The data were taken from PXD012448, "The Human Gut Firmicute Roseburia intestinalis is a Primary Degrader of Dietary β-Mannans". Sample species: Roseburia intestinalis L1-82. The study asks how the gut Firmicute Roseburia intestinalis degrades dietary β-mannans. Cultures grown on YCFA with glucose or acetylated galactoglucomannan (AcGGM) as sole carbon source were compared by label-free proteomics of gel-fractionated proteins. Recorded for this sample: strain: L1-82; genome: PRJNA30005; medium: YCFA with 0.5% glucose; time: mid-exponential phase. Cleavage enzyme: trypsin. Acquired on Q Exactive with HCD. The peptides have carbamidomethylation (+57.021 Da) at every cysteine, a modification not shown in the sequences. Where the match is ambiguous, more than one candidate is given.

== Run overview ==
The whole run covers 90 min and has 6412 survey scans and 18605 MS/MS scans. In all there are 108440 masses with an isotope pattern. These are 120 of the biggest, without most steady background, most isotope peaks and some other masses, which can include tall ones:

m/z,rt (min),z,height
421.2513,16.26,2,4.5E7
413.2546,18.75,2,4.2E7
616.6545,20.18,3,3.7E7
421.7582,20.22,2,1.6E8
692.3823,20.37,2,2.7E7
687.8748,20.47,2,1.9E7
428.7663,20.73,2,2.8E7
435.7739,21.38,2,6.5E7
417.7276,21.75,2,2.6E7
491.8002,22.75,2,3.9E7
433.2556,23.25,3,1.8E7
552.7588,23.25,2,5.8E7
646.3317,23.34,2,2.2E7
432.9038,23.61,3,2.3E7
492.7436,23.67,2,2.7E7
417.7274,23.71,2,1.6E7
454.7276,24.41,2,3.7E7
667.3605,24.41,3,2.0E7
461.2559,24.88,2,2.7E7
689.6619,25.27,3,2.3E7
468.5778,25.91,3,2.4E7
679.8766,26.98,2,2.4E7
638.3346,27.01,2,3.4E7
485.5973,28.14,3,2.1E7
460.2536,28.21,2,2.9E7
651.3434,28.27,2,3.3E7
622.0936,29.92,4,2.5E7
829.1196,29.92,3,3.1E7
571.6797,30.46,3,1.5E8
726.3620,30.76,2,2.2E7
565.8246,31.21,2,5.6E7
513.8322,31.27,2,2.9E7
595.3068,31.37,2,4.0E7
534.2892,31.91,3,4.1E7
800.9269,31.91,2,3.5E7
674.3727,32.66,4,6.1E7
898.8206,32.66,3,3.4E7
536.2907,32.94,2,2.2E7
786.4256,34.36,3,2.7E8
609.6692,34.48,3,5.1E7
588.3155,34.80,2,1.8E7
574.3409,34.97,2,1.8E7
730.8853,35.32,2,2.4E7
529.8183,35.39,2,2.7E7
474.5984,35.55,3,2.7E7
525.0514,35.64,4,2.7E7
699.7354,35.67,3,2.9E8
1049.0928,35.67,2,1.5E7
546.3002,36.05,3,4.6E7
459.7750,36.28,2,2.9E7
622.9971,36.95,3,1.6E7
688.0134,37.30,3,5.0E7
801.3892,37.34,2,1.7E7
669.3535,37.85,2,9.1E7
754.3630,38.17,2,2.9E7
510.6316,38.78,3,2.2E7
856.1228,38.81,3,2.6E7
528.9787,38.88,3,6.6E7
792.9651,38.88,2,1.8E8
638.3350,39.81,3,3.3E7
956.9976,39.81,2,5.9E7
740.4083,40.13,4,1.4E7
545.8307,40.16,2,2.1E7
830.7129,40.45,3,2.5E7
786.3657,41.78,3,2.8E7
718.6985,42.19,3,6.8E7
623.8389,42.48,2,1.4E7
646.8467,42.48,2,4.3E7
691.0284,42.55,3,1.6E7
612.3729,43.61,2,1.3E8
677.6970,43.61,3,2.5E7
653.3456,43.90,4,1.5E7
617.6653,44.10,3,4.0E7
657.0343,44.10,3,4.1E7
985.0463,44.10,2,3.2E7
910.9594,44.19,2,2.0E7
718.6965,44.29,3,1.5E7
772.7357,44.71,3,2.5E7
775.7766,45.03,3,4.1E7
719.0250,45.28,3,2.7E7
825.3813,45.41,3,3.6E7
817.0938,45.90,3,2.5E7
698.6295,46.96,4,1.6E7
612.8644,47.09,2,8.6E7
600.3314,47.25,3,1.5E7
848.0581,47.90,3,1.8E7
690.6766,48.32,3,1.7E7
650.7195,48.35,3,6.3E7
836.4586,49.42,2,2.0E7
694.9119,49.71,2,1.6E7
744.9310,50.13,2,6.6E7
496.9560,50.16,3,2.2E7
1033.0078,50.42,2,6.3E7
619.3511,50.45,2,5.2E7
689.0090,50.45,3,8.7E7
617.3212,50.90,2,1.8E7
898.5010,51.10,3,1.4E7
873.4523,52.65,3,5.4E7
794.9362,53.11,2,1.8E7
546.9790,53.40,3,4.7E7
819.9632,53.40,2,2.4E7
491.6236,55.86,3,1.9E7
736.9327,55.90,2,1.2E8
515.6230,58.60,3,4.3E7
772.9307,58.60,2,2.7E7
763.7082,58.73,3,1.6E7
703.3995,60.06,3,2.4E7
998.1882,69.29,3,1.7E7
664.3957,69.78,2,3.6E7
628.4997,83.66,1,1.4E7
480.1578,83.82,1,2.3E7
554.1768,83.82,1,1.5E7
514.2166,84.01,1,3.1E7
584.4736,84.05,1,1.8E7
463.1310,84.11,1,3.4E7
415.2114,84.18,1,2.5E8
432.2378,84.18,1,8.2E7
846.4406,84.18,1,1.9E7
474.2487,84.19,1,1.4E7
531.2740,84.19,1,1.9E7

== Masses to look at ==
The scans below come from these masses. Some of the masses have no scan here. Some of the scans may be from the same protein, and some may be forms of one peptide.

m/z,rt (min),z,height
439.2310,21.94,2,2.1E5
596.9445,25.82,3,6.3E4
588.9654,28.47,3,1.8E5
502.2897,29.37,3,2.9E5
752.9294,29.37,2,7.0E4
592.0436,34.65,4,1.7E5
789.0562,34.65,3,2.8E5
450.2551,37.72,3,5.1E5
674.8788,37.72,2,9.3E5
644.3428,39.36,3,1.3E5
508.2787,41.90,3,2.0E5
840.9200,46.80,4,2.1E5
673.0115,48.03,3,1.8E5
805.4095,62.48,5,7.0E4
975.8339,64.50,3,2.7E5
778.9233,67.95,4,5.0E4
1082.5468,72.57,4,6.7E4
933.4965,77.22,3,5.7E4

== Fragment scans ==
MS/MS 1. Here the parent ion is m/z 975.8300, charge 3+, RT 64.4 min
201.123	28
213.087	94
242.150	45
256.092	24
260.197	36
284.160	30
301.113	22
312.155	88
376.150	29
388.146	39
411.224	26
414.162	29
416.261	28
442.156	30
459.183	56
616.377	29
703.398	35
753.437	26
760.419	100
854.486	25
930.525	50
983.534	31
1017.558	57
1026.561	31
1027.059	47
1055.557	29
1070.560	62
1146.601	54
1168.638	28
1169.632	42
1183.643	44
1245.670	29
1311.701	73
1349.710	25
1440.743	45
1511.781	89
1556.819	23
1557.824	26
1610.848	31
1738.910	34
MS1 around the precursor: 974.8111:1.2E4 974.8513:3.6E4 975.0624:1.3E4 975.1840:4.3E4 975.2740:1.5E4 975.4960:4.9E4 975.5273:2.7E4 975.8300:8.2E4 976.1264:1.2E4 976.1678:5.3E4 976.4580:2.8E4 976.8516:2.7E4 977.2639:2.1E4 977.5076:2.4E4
Fragment assignments: {"416.26": "y(3) +LQR", "616.38": "y(5) +SI", "753.44": "y(6) +H", "854.49": "y(7) +T", "983.53": "y(8) +E", "1070.56": "y(9) +S", "1183.64": "y(10) +L", "1311.70": "y(12) +GA", "1440.74": "y(13) +E", "1511.78": "y(14) +A", "1610.85": "y(15) +V", "1738.91": "y(16) +Q", "1026.56": "y(19) 2+ +SLI", "388.15": "b(4)", "459.18": "b(5) +A", "1017.56": "y(19)-H2O 2+", "256.09": "b(3)-H2O", "442.16": "b(5)-NH3", "201.12": "int. IS", "242.15": "int. IQ", "301.11": "int. DNA", "1027.06": "y(19) 2+ isotope"}
Match: ASDNAQDGISLIQVAEGALSETHSILQR as its M+2 isotope
Confidence: 0.65
Alternatives: ASDNAQDGISLIQ(deam)VAEGALSETHSILQR as its M+1 isotope, 0.15; ASDNAQ(deam)DGISLIQVAEGALSETHSILQR as its M+1 isotope, 0.15
Deamidation and a 13C precursor both add about 1 Da.
Source protein: Flagellin (hag_3, C7GBH2)

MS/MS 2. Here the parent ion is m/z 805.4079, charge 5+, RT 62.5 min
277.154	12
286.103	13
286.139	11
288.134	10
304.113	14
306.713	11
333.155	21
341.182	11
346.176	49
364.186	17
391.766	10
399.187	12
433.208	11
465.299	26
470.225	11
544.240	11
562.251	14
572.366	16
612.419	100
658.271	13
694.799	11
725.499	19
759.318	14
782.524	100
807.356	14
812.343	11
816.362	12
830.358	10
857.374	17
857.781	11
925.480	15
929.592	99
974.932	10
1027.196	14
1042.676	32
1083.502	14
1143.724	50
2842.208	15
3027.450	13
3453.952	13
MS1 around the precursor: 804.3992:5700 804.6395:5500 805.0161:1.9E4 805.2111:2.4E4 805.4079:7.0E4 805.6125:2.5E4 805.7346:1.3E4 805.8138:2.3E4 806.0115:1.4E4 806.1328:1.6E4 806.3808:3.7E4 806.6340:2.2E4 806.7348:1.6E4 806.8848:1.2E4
Fragment assignments: nothing assigned
Match: no reliable match

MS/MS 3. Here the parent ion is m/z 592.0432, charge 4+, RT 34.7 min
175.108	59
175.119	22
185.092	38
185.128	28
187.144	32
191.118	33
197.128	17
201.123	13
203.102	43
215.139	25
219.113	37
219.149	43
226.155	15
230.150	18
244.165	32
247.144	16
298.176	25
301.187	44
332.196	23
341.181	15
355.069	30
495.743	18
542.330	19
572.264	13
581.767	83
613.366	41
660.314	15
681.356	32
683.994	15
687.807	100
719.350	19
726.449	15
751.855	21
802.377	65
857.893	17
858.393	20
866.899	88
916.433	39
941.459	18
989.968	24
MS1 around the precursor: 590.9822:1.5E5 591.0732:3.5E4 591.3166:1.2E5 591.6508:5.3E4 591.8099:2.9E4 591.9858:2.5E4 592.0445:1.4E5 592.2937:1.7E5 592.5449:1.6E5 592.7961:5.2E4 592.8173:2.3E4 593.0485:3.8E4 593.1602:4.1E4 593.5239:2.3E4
Fragment assignments: {"175.12": "y(1) +R", "719.35": "y(5)", "495.74": "y(7) 2+ +RD", "581.77": "y(9) 2+ +GD", "687.81": "y(11) 2+ +PD", "751.86": "y(12) 2+ +K", "802.38": "y(13) 2+ +T", "866.90": "y(14) 2+ +E", "916.43": "y(15) 2+ +V", "989.97": "y(16) 2+ +F", "660.31": "y(16) 3+", "683.99": "y(17) 3+ +A", "203.10": "b(2) +TT", "857.89": "y(14)-H2O 2+", "858.39": "y(14)-NH3 2+", "185.09": "b(2)-H2O", "298.18": "b(3)-H2O", "175.11": "a(2)", "185.13": "int. LA", "187.14": "int. TL-CO", "191.12": "int. AF-CO", "197.13": "int. TL-H2O", "215.14": "int. TL", "219.11": "int. AF", "219.15": "int. FV-CO", "226.16": "int. KP", "230.15": "int. TK", "247.14": "int. FV", "332.20": "int. LAF", "341.18": "int. KPD"}
Match: TTLAFVETKPDGDRDFSFYR
Confidence: 0.99
Source protein: Fructokinase (scrK, C7G9C4)

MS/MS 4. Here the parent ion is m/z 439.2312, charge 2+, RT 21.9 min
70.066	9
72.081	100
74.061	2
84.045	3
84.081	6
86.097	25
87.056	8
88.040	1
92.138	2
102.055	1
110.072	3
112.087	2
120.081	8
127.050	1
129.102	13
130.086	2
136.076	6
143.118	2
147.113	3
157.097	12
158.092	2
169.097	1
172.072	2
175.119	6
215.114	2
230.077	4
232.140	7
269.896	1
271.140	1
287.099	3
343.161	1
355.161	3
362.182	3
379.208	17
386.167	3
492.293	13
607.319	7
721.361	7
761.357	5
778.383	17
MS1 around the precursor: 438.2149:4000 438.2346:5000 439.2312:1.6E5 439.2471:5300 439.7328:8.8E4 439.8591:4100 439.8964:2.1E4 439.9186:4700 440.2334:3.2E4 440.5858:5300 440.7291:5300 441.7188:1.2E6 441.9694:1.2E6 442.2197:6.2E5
Fragment assignments: {"175.12": "y(1) +R", "232.14": "y(2) +G", "379.21": "y(3) +F", "492.29": "y(4) +I", "607.32": "y(5) +D", "721.36": "y(6) +N", "778.38": "y(7) +G", "157.10": "b(2) +VG", "271.14": "b(3) +N", "386.17": "b(4) +D", "158.09": "y(1)-NH3", "215.11": "y(2)-NH3", "362.18": "y(3)-NH3", "761.36": "y(7)-NH3", "129.10": "a(2)", "172.07": "int. GN", "230.08": "int. ND", "287.10": "int. GND", "343.16": "int. NDI", "72.08": "immonium V", "86.10": "immonium L/I", "87.06": "immonium N", "88.04": "immonium D", "112.09": "immonium R-NH3", "120.08": "immonium F"}
Match: VGNDIFGR
Confidence: 0.99
Source protein: Fructokinase (scrK, C7G9C4)

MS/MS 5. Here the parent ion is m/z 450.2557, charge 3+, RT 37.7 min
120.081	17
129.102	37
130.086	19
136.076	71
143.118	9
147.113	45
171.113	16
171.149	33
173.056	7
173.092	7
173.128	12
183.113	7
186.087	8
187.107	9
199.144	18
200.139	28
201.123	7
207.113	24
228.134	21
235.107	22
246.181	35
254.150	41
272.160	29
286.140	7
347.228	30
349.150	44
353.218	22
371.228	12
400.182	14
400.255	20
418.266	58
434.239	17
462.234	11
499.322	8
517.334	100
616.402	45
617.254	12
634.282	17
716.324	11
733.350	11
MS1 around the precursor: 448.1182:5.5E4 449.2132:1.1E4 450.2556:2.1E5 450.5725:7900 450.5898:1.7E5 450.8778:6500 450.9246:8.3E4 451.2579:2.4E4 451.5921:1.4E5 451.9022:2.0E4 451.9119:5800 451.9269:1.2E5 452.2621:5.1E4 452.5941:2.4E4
Fragment assignments: {"147.11": "y(1) +K", "246.18": "y(2) +V", "347.23": "y(3) +T", "418.27": "y(4) +A", "517.33": "y(5) +V", "616.40": "y(6) +V", "235.11": "b(2) +YA", "349.15": "b(3) +N", "462.23": "b(4) +I", "634.28": "b(6) +GD", "733.35": "b(7) +V", "129.10": "y(1)-H2O", "130.09": "y(1)-NH3", "400.26": "y(4)-H2O", "201.12": "y(4)-NH3 2+", "499.32": "y(5)-H2O", "617.25": "b(6)-NH3", "716.32": "b(7)-NH3", "207.11": "a(2)", "434.24": "a(4)", "143.12": "int. IG-CO", "171.11": "int. IG", "171.15": "int. VV-CO", "173.06": "int. GD", "173.09": "int. AT", "186.09": "int. AN", "199.14": "int. VV", "200.14": "int. NI-CO", "228.13": "int. NI", "254.15": "int. VAT-H2O", "272.16": "int. VAT", "286.14": "int. IGD", "371.23": "int. VVAT", "400.18": "int. NIGD", "136.08": "immonium Y"}
Match: YANIGDVVVATVK
Confidence: 0.99
Source protein: Large ribosomal subunit protein uL14 (rplN, C7GCZ5)

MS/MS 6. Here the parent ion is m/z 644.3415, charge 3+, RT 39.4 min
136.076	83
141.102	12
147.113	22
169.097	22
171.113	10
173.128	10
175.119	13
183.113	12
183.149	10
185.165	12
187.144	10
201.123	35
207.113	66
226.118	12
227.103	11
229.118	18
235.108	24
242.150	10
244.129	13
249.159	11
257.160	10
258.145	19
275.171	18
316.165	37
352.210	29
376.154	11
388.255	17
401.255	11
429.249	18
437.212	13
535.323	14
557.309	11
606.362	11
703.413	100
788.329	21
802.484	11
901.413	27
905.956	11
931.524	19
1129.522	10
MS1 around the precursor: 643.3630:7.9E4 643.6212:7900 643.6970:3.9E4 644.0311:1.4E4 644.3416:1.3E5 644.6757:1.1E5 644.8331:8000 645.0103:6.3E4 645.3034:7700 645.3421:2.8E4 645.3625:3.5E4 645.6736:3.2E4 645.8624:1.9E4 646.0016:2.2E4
Fragment assignments: {"147.11": "y(1) +K", "275.17": "y(2) +Q", "388.26": "y(3) +L", "535.32": "y(4) +F", "606.36": "y(5) +A", "703.41": "y(6) +P", "352.21": "y(6) 2+", "802.48": "y(7) +V", "931.52": "y(8) +E", "235.11": "b(2) +AY", "788.33": "b(6)", "901.41": "b(7) +L", "1129.52": "b(9) +VE", "257.16": "y(2)-H2O", "258.15": "y(2)-NH3", "207.11": "a(2)", "141.10": "int. PA-CO", "169.10": "int. PA", "201.12": "int. VE-CO", "229.12": "int. VE", "242.15": "int. LQ", "244.13": "int. KD", "316.17": "int. PAF", "376.15": "int. DM(ox)L", "429.25": "int. PAFL", "557.31": "int. PAFLQ", "136.08": "immonium Y"}
Match: AYYKDM(ox)LVEVPAFLQK
Confidence: 0.99
Source protein: Fructokinase (scrK, C7G9C4)

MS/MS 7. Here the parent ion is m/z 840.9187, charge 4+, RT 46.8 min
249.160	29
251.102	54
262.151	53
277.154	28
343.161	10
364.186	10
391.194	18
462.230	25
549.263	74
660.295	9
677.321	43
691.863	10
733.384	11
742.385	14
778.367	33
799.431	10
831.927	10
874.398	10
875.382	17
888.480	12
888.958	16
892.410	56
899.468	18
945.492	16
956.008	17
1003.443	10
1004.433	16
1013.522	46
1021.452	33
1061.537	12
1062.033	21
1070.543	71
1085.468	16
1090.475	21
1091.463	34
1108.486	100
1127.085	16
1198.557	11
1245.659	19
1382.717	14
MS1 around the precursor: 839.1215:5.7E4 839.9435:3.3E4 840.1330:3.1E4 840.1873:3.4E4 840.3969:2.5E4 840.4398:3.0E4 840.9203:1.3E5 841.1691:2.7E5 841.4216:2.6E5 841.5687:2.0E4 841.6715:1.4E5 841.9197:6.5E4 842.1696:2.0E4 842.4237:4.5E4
Fragment assignments: {"262.15": "y(2) +SR", "391.19": "y(3) +E", "462.23": "y(4) +A", "549.26": "y(5) +S", "677.32": "y(6) +Q", "778.37": "y(7) +T", "892.41": "y(8) +N", "1021.45": "y(9) +E", "1108.49": "y(10) +S", "251.10": "b(2) +SY", "364.19": "b(3) +L", "733.38": "b(7)", "1245.66": "b(11)", "1382.72": "b(12) +H", "691.86": "b(12) 2+", "742.39": "b(13) 2+ +T", "899.47": "b(16) 2+ +ISN", "956.01": "b(17) 2+ +L", "1013.52": "b(18) 2+ +D", "1070.54": "b(19) 2+ +N", "1127.09": "b(20) 2+ +I", "660.30": "y(6)-NH3", "874.40": "y(8)-H2O", "875.38": "y(8)-NH3", "1003.44": "y(9)-H2O", "1004.43": "y(9)-NH3", "1090.48": "y(10)-H2O", "1091.46": "y(10)-NH3", "1061.54": "b(19)-H2O 2+", "1062.03": "b(19)-NH3 2+", "249.16": "int. YL-CO", "277.15": "int. YL", "343.16": "int. NLD"}
Match: SYLGALQNRLEHTISNLDNISENTQSAESR
Confidence: 0.99
Source protein: Flagellin (hag_3, C7GBH2)

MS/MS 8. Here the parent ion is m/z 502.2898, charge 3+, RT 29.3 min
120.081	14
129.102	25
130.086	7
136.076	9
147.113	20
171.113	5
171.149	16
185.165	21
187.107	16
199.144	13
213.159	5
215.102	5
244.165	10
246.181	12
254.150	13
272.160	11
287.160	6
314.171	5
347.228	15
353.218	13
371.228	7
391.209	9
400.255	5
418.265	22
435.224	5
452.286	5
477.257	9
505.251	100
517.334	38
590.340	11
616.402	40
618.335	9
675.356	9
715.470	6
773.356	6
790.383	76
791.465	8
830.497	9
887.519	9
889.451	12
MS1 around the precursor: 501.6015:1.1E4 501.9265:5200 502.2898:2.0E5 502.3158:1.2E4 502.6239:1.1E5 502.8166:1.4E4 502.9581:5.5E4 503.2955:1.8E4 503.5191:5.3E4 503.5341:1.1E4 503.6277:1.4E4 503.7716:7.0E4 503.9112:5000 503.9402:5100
Compared with scan 5, this peptide measures about 156.10 Da heavier. Recurring here: scan 5's y(1), y(2), y(3), y(4), y(5) and y(6). Moved by the same mass: scan 5's b(2) to 391.21 (b(3) here), b(3) to 505.25 (b(4) here), b(4) to 618.34 (b(5) here), b(6) to 790.38 (b(7) here), b(7) to 889.45 (b(8) here).
Fragment assignments: {"147.11": "y(1) +K", "246.18": "y(2) +V", "347.23": "y(3) +T", "418.27": "y(4) +A", "517.33": "y(5) +V", "616.40": "y(6) +V", "715.47": "y(7) +V", "830.50": "y(8) +D", "887.52": "y(9) +G", "391.21": "b(3) +RYA", "505.25": "b(4) +N", "618.34": "b(5) +I", "675.36": "b(6) +G", "790.38": "b(7) +D", "889.45": "b(8) +V", "129.10": "y(1)-H2O", "130.09": "y(1)-NH3", "400.26": "y(4)-H2O", "773.36": "b(7)-NH3", "477.26": "a(4)", "590.34": "a(5)", "171.11": "int. IG", "171.15": "int. VV-CO", "187.11": "int. DV-CO", "199.14": "int. VV", "215.10": "int. DV", "254.15": "int. VAT-H2O", "272.16": "int. VAT", "314.17": "int. DVV", "371.23": "int. VVAT", "136.08": "immonium Y"}
Match: RYANIGDVVVATVK
Confidence: 0.99
Source protein: Large ribosomal subunit protein uL14 (rplN, C7GCZ5)

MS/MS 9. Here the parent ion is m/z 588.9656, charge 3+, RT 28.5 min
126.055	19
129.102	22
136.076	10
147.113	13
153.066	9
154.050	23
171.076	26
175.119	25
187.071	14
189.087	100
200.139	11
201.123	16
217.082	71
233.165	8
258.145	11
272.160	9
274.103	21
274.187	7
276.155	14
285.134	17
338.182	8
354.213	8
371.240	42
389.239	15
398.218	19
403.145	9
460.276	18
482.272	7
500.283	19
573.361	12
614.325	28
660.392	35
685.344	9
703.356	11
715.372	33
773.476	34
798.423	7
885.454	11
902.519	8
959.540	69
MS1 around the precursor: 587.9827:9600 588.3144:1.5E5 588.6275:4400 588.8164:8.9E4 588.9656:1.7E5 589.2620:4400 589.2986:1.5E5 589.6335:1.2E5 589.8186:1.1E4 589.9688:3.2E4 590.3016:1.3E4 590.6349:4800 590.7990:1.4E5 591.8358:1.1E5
Fragment assignments: {"175.12": "y(1) +R", "274.19": "y(2) +V", "371.24": "y(3) +P", "500.28": "y(4) +E", "614.33": "y(5) +N", "715.37": "y(6) +T", "398.22": "b(3) +IFH", "703.36": "b(6) +FGT", "354.21": "y(3)-NH3", "482.27": "y(4)-H2O", "685.34": "b(6)-H2O", "798.42": "b(7)-H2O", "885.45": "b(8)-H2O", "233.17": "a(2)", "272.16": "int. GTL"}
Match: IFHFGTLSM(ox)TNEPVR
Confidence: 0.99
Source protein: Fructokinase (scrK, C7G9C4)

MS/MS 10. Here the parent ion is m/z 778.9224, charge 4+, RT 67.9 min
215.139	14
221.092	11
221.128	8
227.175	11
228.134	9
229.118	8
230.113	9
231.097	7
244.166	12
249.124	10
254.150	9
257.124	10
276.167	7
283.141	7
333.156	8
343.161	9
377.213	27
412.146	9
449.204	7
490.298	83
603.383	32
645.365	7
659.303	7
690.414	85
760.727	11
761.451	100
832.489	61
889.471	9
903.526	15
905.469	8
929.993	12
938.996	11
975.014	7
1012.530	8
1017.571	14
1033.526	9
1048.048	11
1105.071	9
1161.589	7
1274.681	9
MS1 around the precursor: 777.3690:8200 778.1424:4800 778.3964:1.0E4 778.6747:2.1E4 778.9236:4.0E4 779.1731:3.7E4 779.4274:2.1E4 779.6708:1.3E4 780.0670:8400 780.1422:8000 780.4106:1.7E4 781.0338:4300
Fragment assignments: {"276.17": "y(2) +TR", "377.21": "y(3) +T", "490.30": "y(4) +I", "603.38": "y(5) +I", "690.41": "y(6) +S", "761.45": "y(7) +A", "832.49": "y(8) +A", "903.53": "y(9) +A", "1017.57": "y(10) +N", "221.09": "b(2) +YG", "449.20": "b(4) +LD", "905.47": "b(8)", "1033.53": "b(9) +Q", "1161.59": "b(10) +Q", "1274.68": "b(11) +L", "939.00": "b(16) 2+", "1012.53": "b(17) 2+ +F", "1048.05": "b(18) 2+ +A", "1105.07": "b(19) 2+ +N", "760.73": "b(20) 3+ +A", "659.30": "b(6)-NH3", "929.99": "b(16)-H2O 2+", "215.14": "int. LT", "221.13": "int. TF-CO", "227.18": "int. II", "228.13": "int. NL", "229.12": "int. LD", "230.11": "int. AAS", "249.12": "int. TF", "257.12": "int. QQ", "333.16": "int. FAN", "343.16": "int. LDN"}
Match: YGLDNLTKQQLKEMLTFANAAASIITTR as its M+1 isotope
Confidence: 0.99
Source protein: Fructokinase (scrK, C7G9C4)

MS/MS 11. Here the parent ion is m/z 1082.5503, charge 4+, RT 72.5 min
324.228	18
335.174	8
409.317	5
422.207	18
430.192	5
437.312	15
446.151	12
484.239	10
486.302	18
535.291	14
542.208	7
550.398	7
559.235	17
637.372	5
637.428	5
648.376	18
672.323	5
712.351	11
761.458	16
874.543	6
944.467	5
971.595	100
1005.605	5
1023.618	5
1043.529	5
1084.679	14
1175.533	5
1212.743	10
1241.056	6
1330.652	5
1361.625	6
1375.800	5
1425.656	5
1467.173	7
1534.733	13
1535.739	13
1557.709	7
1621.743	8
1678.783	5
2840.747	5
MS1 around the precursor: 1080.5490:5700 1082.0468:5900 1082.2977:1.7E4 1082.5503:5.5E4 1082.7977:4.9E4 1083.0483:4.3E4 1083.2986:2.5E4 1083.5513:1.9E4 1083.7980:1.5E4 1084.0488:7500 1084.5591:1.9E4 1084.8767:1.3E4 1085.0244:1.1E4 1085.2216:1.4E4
Fragment assignments: {"335.17": "y(3) +MGK", "422.21": "y(4) +S", "535.29": "y(5) +L", "648.38": "y(6) +L", "761.46": "y(7) +I", "874.54": "y(8) +L", "971.60": "y(9) +P", "486.30": "y(9) 2+", "1084.68": "y(10) +I", "1212.74": "y(11) +Q", "1375.80": "y(12) +Y", "430.19": "b(4)", "559.24": "b(5) +E", "672.32": "b(6) +I", "1175.53": "b(20) 2+", "1241.06": "b(21) 2+ +M", "1361.63": "b(23) 2+ +LQ", "1425.66": "b(24) 2+ +Q", "1557.71": "b(26) 2+ +TY", "1621.74": "b(27) 2+ +Q", "542.21": "b(5)-NH3", "1467.17": "b(25)-H2O 2+", "324.23": "int. IPL", "437.31": "int. IPLI", "446.15": "int. SDNE", "550.40": "int. PLILL", "637.43": "int. PLILLS"}
Match: ISDNEIQWFSGKEDYTEGIHMLQQTYQIPLILLSMGK as its M+1 isotope
Confidence: 0.99
Source protein: Fructokinase (scrK, C7G9C4)

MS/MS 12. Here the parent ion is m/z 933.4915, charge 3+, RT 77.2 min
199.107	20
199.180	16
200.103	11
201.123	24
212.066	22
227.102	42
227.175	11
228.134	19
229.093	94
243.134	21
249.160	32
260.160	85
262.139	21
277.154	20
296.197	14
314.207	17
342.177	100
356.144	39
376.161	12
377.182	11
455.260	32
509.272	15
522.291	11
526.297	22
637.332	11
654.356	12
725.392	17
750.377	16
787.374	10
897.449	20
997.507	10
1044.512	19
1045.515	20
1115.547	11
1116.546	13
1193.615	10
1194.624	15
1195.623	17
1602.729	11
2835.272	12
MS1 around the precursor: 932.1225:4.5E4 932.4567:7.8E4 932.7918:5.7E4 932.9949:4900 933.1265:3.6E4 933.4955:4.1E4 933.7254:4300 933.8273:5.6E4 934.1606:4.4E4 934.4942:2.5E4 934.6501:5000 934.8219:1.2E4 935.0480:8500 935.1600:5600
Fragment assignments: {"260.16": "y(2) +LQ", "229.09": "b(2) +NN", "342.18": "b(3) +I", "455.26": "b(4) +L", "526.30": "b(5) +A", "654.36": "b(6) +Q", "725.39": "b(7) +A", "997.51": "b(10) +GQS", "243.13": "y(2)-NH3", "212.07": "b(2)-NH3", "509.27": "b(5)-NH3", "637.33": "b(6)-NH3", "199.18": "int. IL-CO", "200.10": "int. AQ", "201.12": "int. LS", "227.18": "int. IL", "228.13": "int. NI", "296.20": "int. LSL-H2O", "314.21": "int. LSL"}
Match: NNILAQAGQSMLAQANQSTQGVLSLLQ
Confidence: 0.90
Source protein: Flagellin (hag_3, C7GBH2)
Likely also present: YIINYVLENAPEEMAFFNNFIDK (3+, m/z 932.12): y(2) 262.14, b(2) 277.15, y(4) 522.29, y(6) 750.38, y(7) 897.45, y(8) 1044.51, y(9) 1115.55, b(10) 1193.62

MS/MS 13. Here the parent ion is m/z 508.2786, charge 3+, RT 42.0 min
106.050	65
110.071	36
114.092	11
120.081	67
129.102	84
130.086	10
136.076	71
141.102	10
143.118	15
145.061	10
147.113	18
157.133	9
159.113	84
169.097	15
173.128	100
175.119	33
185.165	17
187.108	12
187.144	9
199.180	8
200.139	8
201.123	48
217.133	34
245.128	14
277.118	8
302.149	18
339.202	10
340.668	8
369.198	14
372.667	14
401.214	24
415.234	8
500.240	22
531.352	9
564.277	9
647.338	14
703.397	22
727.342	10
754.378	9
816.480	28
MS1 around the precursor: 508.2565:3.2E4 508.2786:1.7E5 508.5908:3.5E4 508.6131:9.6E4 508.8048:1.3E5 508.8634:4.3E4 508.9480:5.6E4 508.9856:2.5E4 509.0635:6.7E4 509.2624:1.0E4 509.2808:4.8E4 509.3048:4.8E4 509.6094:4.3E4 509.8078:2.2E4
Fragment assignments: {"106.05": "y(1) +S", "647.34": "b(5)", "201.12": "y(2)-H2O", "120.08": "immonium F"}
Match: KLEFEIDKPFGLS
Confidence: 0.60
Alternatives: another sequence or form, 0.40
Source protein: RNA pseudouridylate synthase (ROSINTL182_06169, C7G8E5), if the peptide is right

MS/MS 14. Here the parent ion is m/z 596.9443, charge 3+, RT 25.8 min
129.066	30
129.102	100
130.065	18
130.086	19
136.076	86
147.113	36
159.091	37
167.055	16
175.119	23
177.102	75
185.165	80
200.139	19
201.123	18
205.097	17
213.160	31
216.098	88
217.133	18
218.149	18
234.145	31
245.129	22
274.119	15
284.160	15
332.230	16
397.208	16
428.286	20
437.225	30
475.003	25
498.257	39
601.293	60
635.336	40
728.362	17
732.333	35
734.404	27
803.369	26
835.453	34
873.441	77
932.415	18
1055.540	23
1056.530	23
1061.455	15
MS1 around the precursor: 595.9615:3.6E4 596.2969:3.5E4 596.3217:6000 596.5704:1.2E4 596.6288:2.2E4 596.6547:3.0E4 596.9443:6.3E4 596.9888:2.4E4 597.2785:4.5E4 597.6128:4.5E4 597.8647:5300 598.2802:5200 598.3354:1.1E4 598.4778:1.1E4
Fragment assignments: {"147.11": "y(1) +K", "234.15": "y(2) +S", "397.21": "y(3) +Y", "498.26": "y(4) +T", "728.36": "y(6) +MV", "601.29": "b(5)", "732.33": "b(6) +M", "803.37": "b(7) +A", "932.42": "b(8) +E", "1061.46": "b(9) +E", "129.10": "y(1)-H2O", "130.09": "y(1)-NH3", "136.08": "immonium Y"}
Match: IRDTDMAEEMVTYSK
Confidence: 0.99
Source protein: Flagellin (hag_3, C7GBH2)

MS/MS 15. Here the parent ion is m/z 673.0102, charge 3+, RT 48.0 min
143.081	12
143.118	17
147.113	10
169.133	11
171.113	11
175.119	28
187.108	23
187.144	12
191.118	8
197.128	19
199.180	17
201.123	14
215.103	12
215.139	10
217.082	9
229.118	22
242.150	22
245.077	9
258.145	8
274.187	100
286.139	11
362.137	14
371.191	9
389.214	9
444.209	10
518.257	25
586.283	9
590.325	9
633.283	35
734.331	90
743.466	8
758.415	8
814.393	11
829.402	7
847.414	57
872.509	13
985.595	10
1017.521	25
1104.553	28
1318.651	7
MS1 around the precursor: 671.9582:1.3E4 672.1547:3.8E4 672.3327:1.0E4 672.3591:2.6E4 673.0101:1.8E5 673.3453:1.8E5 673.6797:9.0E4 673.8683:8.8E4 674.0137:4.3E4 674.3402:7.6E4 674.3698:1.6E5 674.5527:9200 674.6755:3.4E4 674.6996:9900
Fragment assignments: {"175.12": "y(1) +R", "274.19": "y(2) +V", "389.21": "y(3) +D", "518.26": "y(4) +E", "633.28": "y(5) +D", "734.33": "y(6) +T", "847.41": "y(7) +L", "1017.52": "y(9) +GL", "1104.55": "y(10) +S", "1318.65": "y(12) +DV", "143.08": "b(2) +AA", "242.15": "b(3) +V", "371.19": "b(4) +E", "586.28": "b(7) +SAG", "814.39": "b(9) +ID", "829.40": "y(7)-H2O", "143.12": "int. AV-CO", "171.11": "int. AV", "187.11": "int. VS", "187.14": "int. LT-CO", "197.13": "int. LT-H2O", "201.12": "int. VE-CO", "215.10": "int. DV", "215.14": "int. LT", "217.08": "int. ES", "229.12": "int. VE", "245.08": "int. DE", "258.15": "int. SGL", "286.14": "int. GID"}
Match: AAVESAGIDVSGLLTDEDVR
Confidence: 0.99
Source protein: Fructokinase (scrK, C7G9C4)

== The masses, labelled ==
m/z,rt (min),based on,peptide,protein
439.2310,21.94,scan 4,VGNDIFGR,scrK
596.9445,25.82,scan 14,IRDTDMAEEMVTYSK,Flagellin (C7GBH2)
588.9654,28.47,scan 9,IFHFGTLSM(ox)TNEPVR,scrK
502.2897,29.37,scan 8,RYANIGDVVVATVK,rplN
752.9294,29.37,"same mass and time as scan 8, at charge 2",RYANIGDVVVATVK,rplN
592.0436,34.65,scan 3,TTLAFVETKPDGDRDFSFYR,scrK
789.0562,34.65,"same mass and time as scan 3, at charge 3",TTLAFVETKPDGDRDFSFYR,scrK
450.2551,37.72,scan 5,YANIGDVVVATVK,rplN
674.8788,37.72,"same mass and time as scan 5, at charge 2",YANIGDVVVATVK,rplN
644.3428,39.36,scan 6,AYYKDM(ox)LVEVPAFLQK,scrK
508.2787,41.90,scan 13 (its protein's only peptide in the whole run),KLEFEIDKPFGLS (uncertain),"RNA pseudouridylate synthase (C7G8E5), if the peptide is right (rests on one peptide)"
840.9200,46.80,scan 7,SYLGALQNRLEHTISNLDNISENTQSAESR,Flagellin (C7GBH2)
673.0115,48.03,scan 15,AAVESAGIDVSGLLTDEDVR,scrK
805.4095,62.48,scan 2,no label,-
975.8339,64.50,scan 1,ASDNAQDGISLIQVAEGALSETHSILQR as its M+2 isotope (uncertain),Flagellin (C7GBH2)
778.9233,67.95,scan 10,YGLDNLTKQQLKEMLTFANAAASIITTR as its M+1 isotope,scrK
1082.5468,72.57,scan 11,ISDNEIQWFSGKEDYTEGIHMLQQTYQIPLILLSMGK as its M+1 isotope,scrK
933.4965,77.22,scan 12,NNILAQAGQSMLAQANQSTQGVLSLLQ,Flagellin (C7GBH2)

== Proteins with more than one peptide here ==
- Scans 1, 7, 12 and 14: 4 peptides of Flagellin (hag_3, C7GBH2). These scans cover residues 62-89 and 201-272 of its 272 residues.
- Scans 3, 4, 6, 9, 10, 11 and 15: 7 peptides of Fructokinase (scrK, C7G9C4). These scans cover residues 58-65, 69-108, 131-145, 195-231, 236-251 and 274-301 of its 318 residues.
- Scans 5 and 8: 2 peptides of Large ribosomal subunit protein uL14 (rplN, C7GCZ5). These scans cover residues 31-44 of its 122 residues.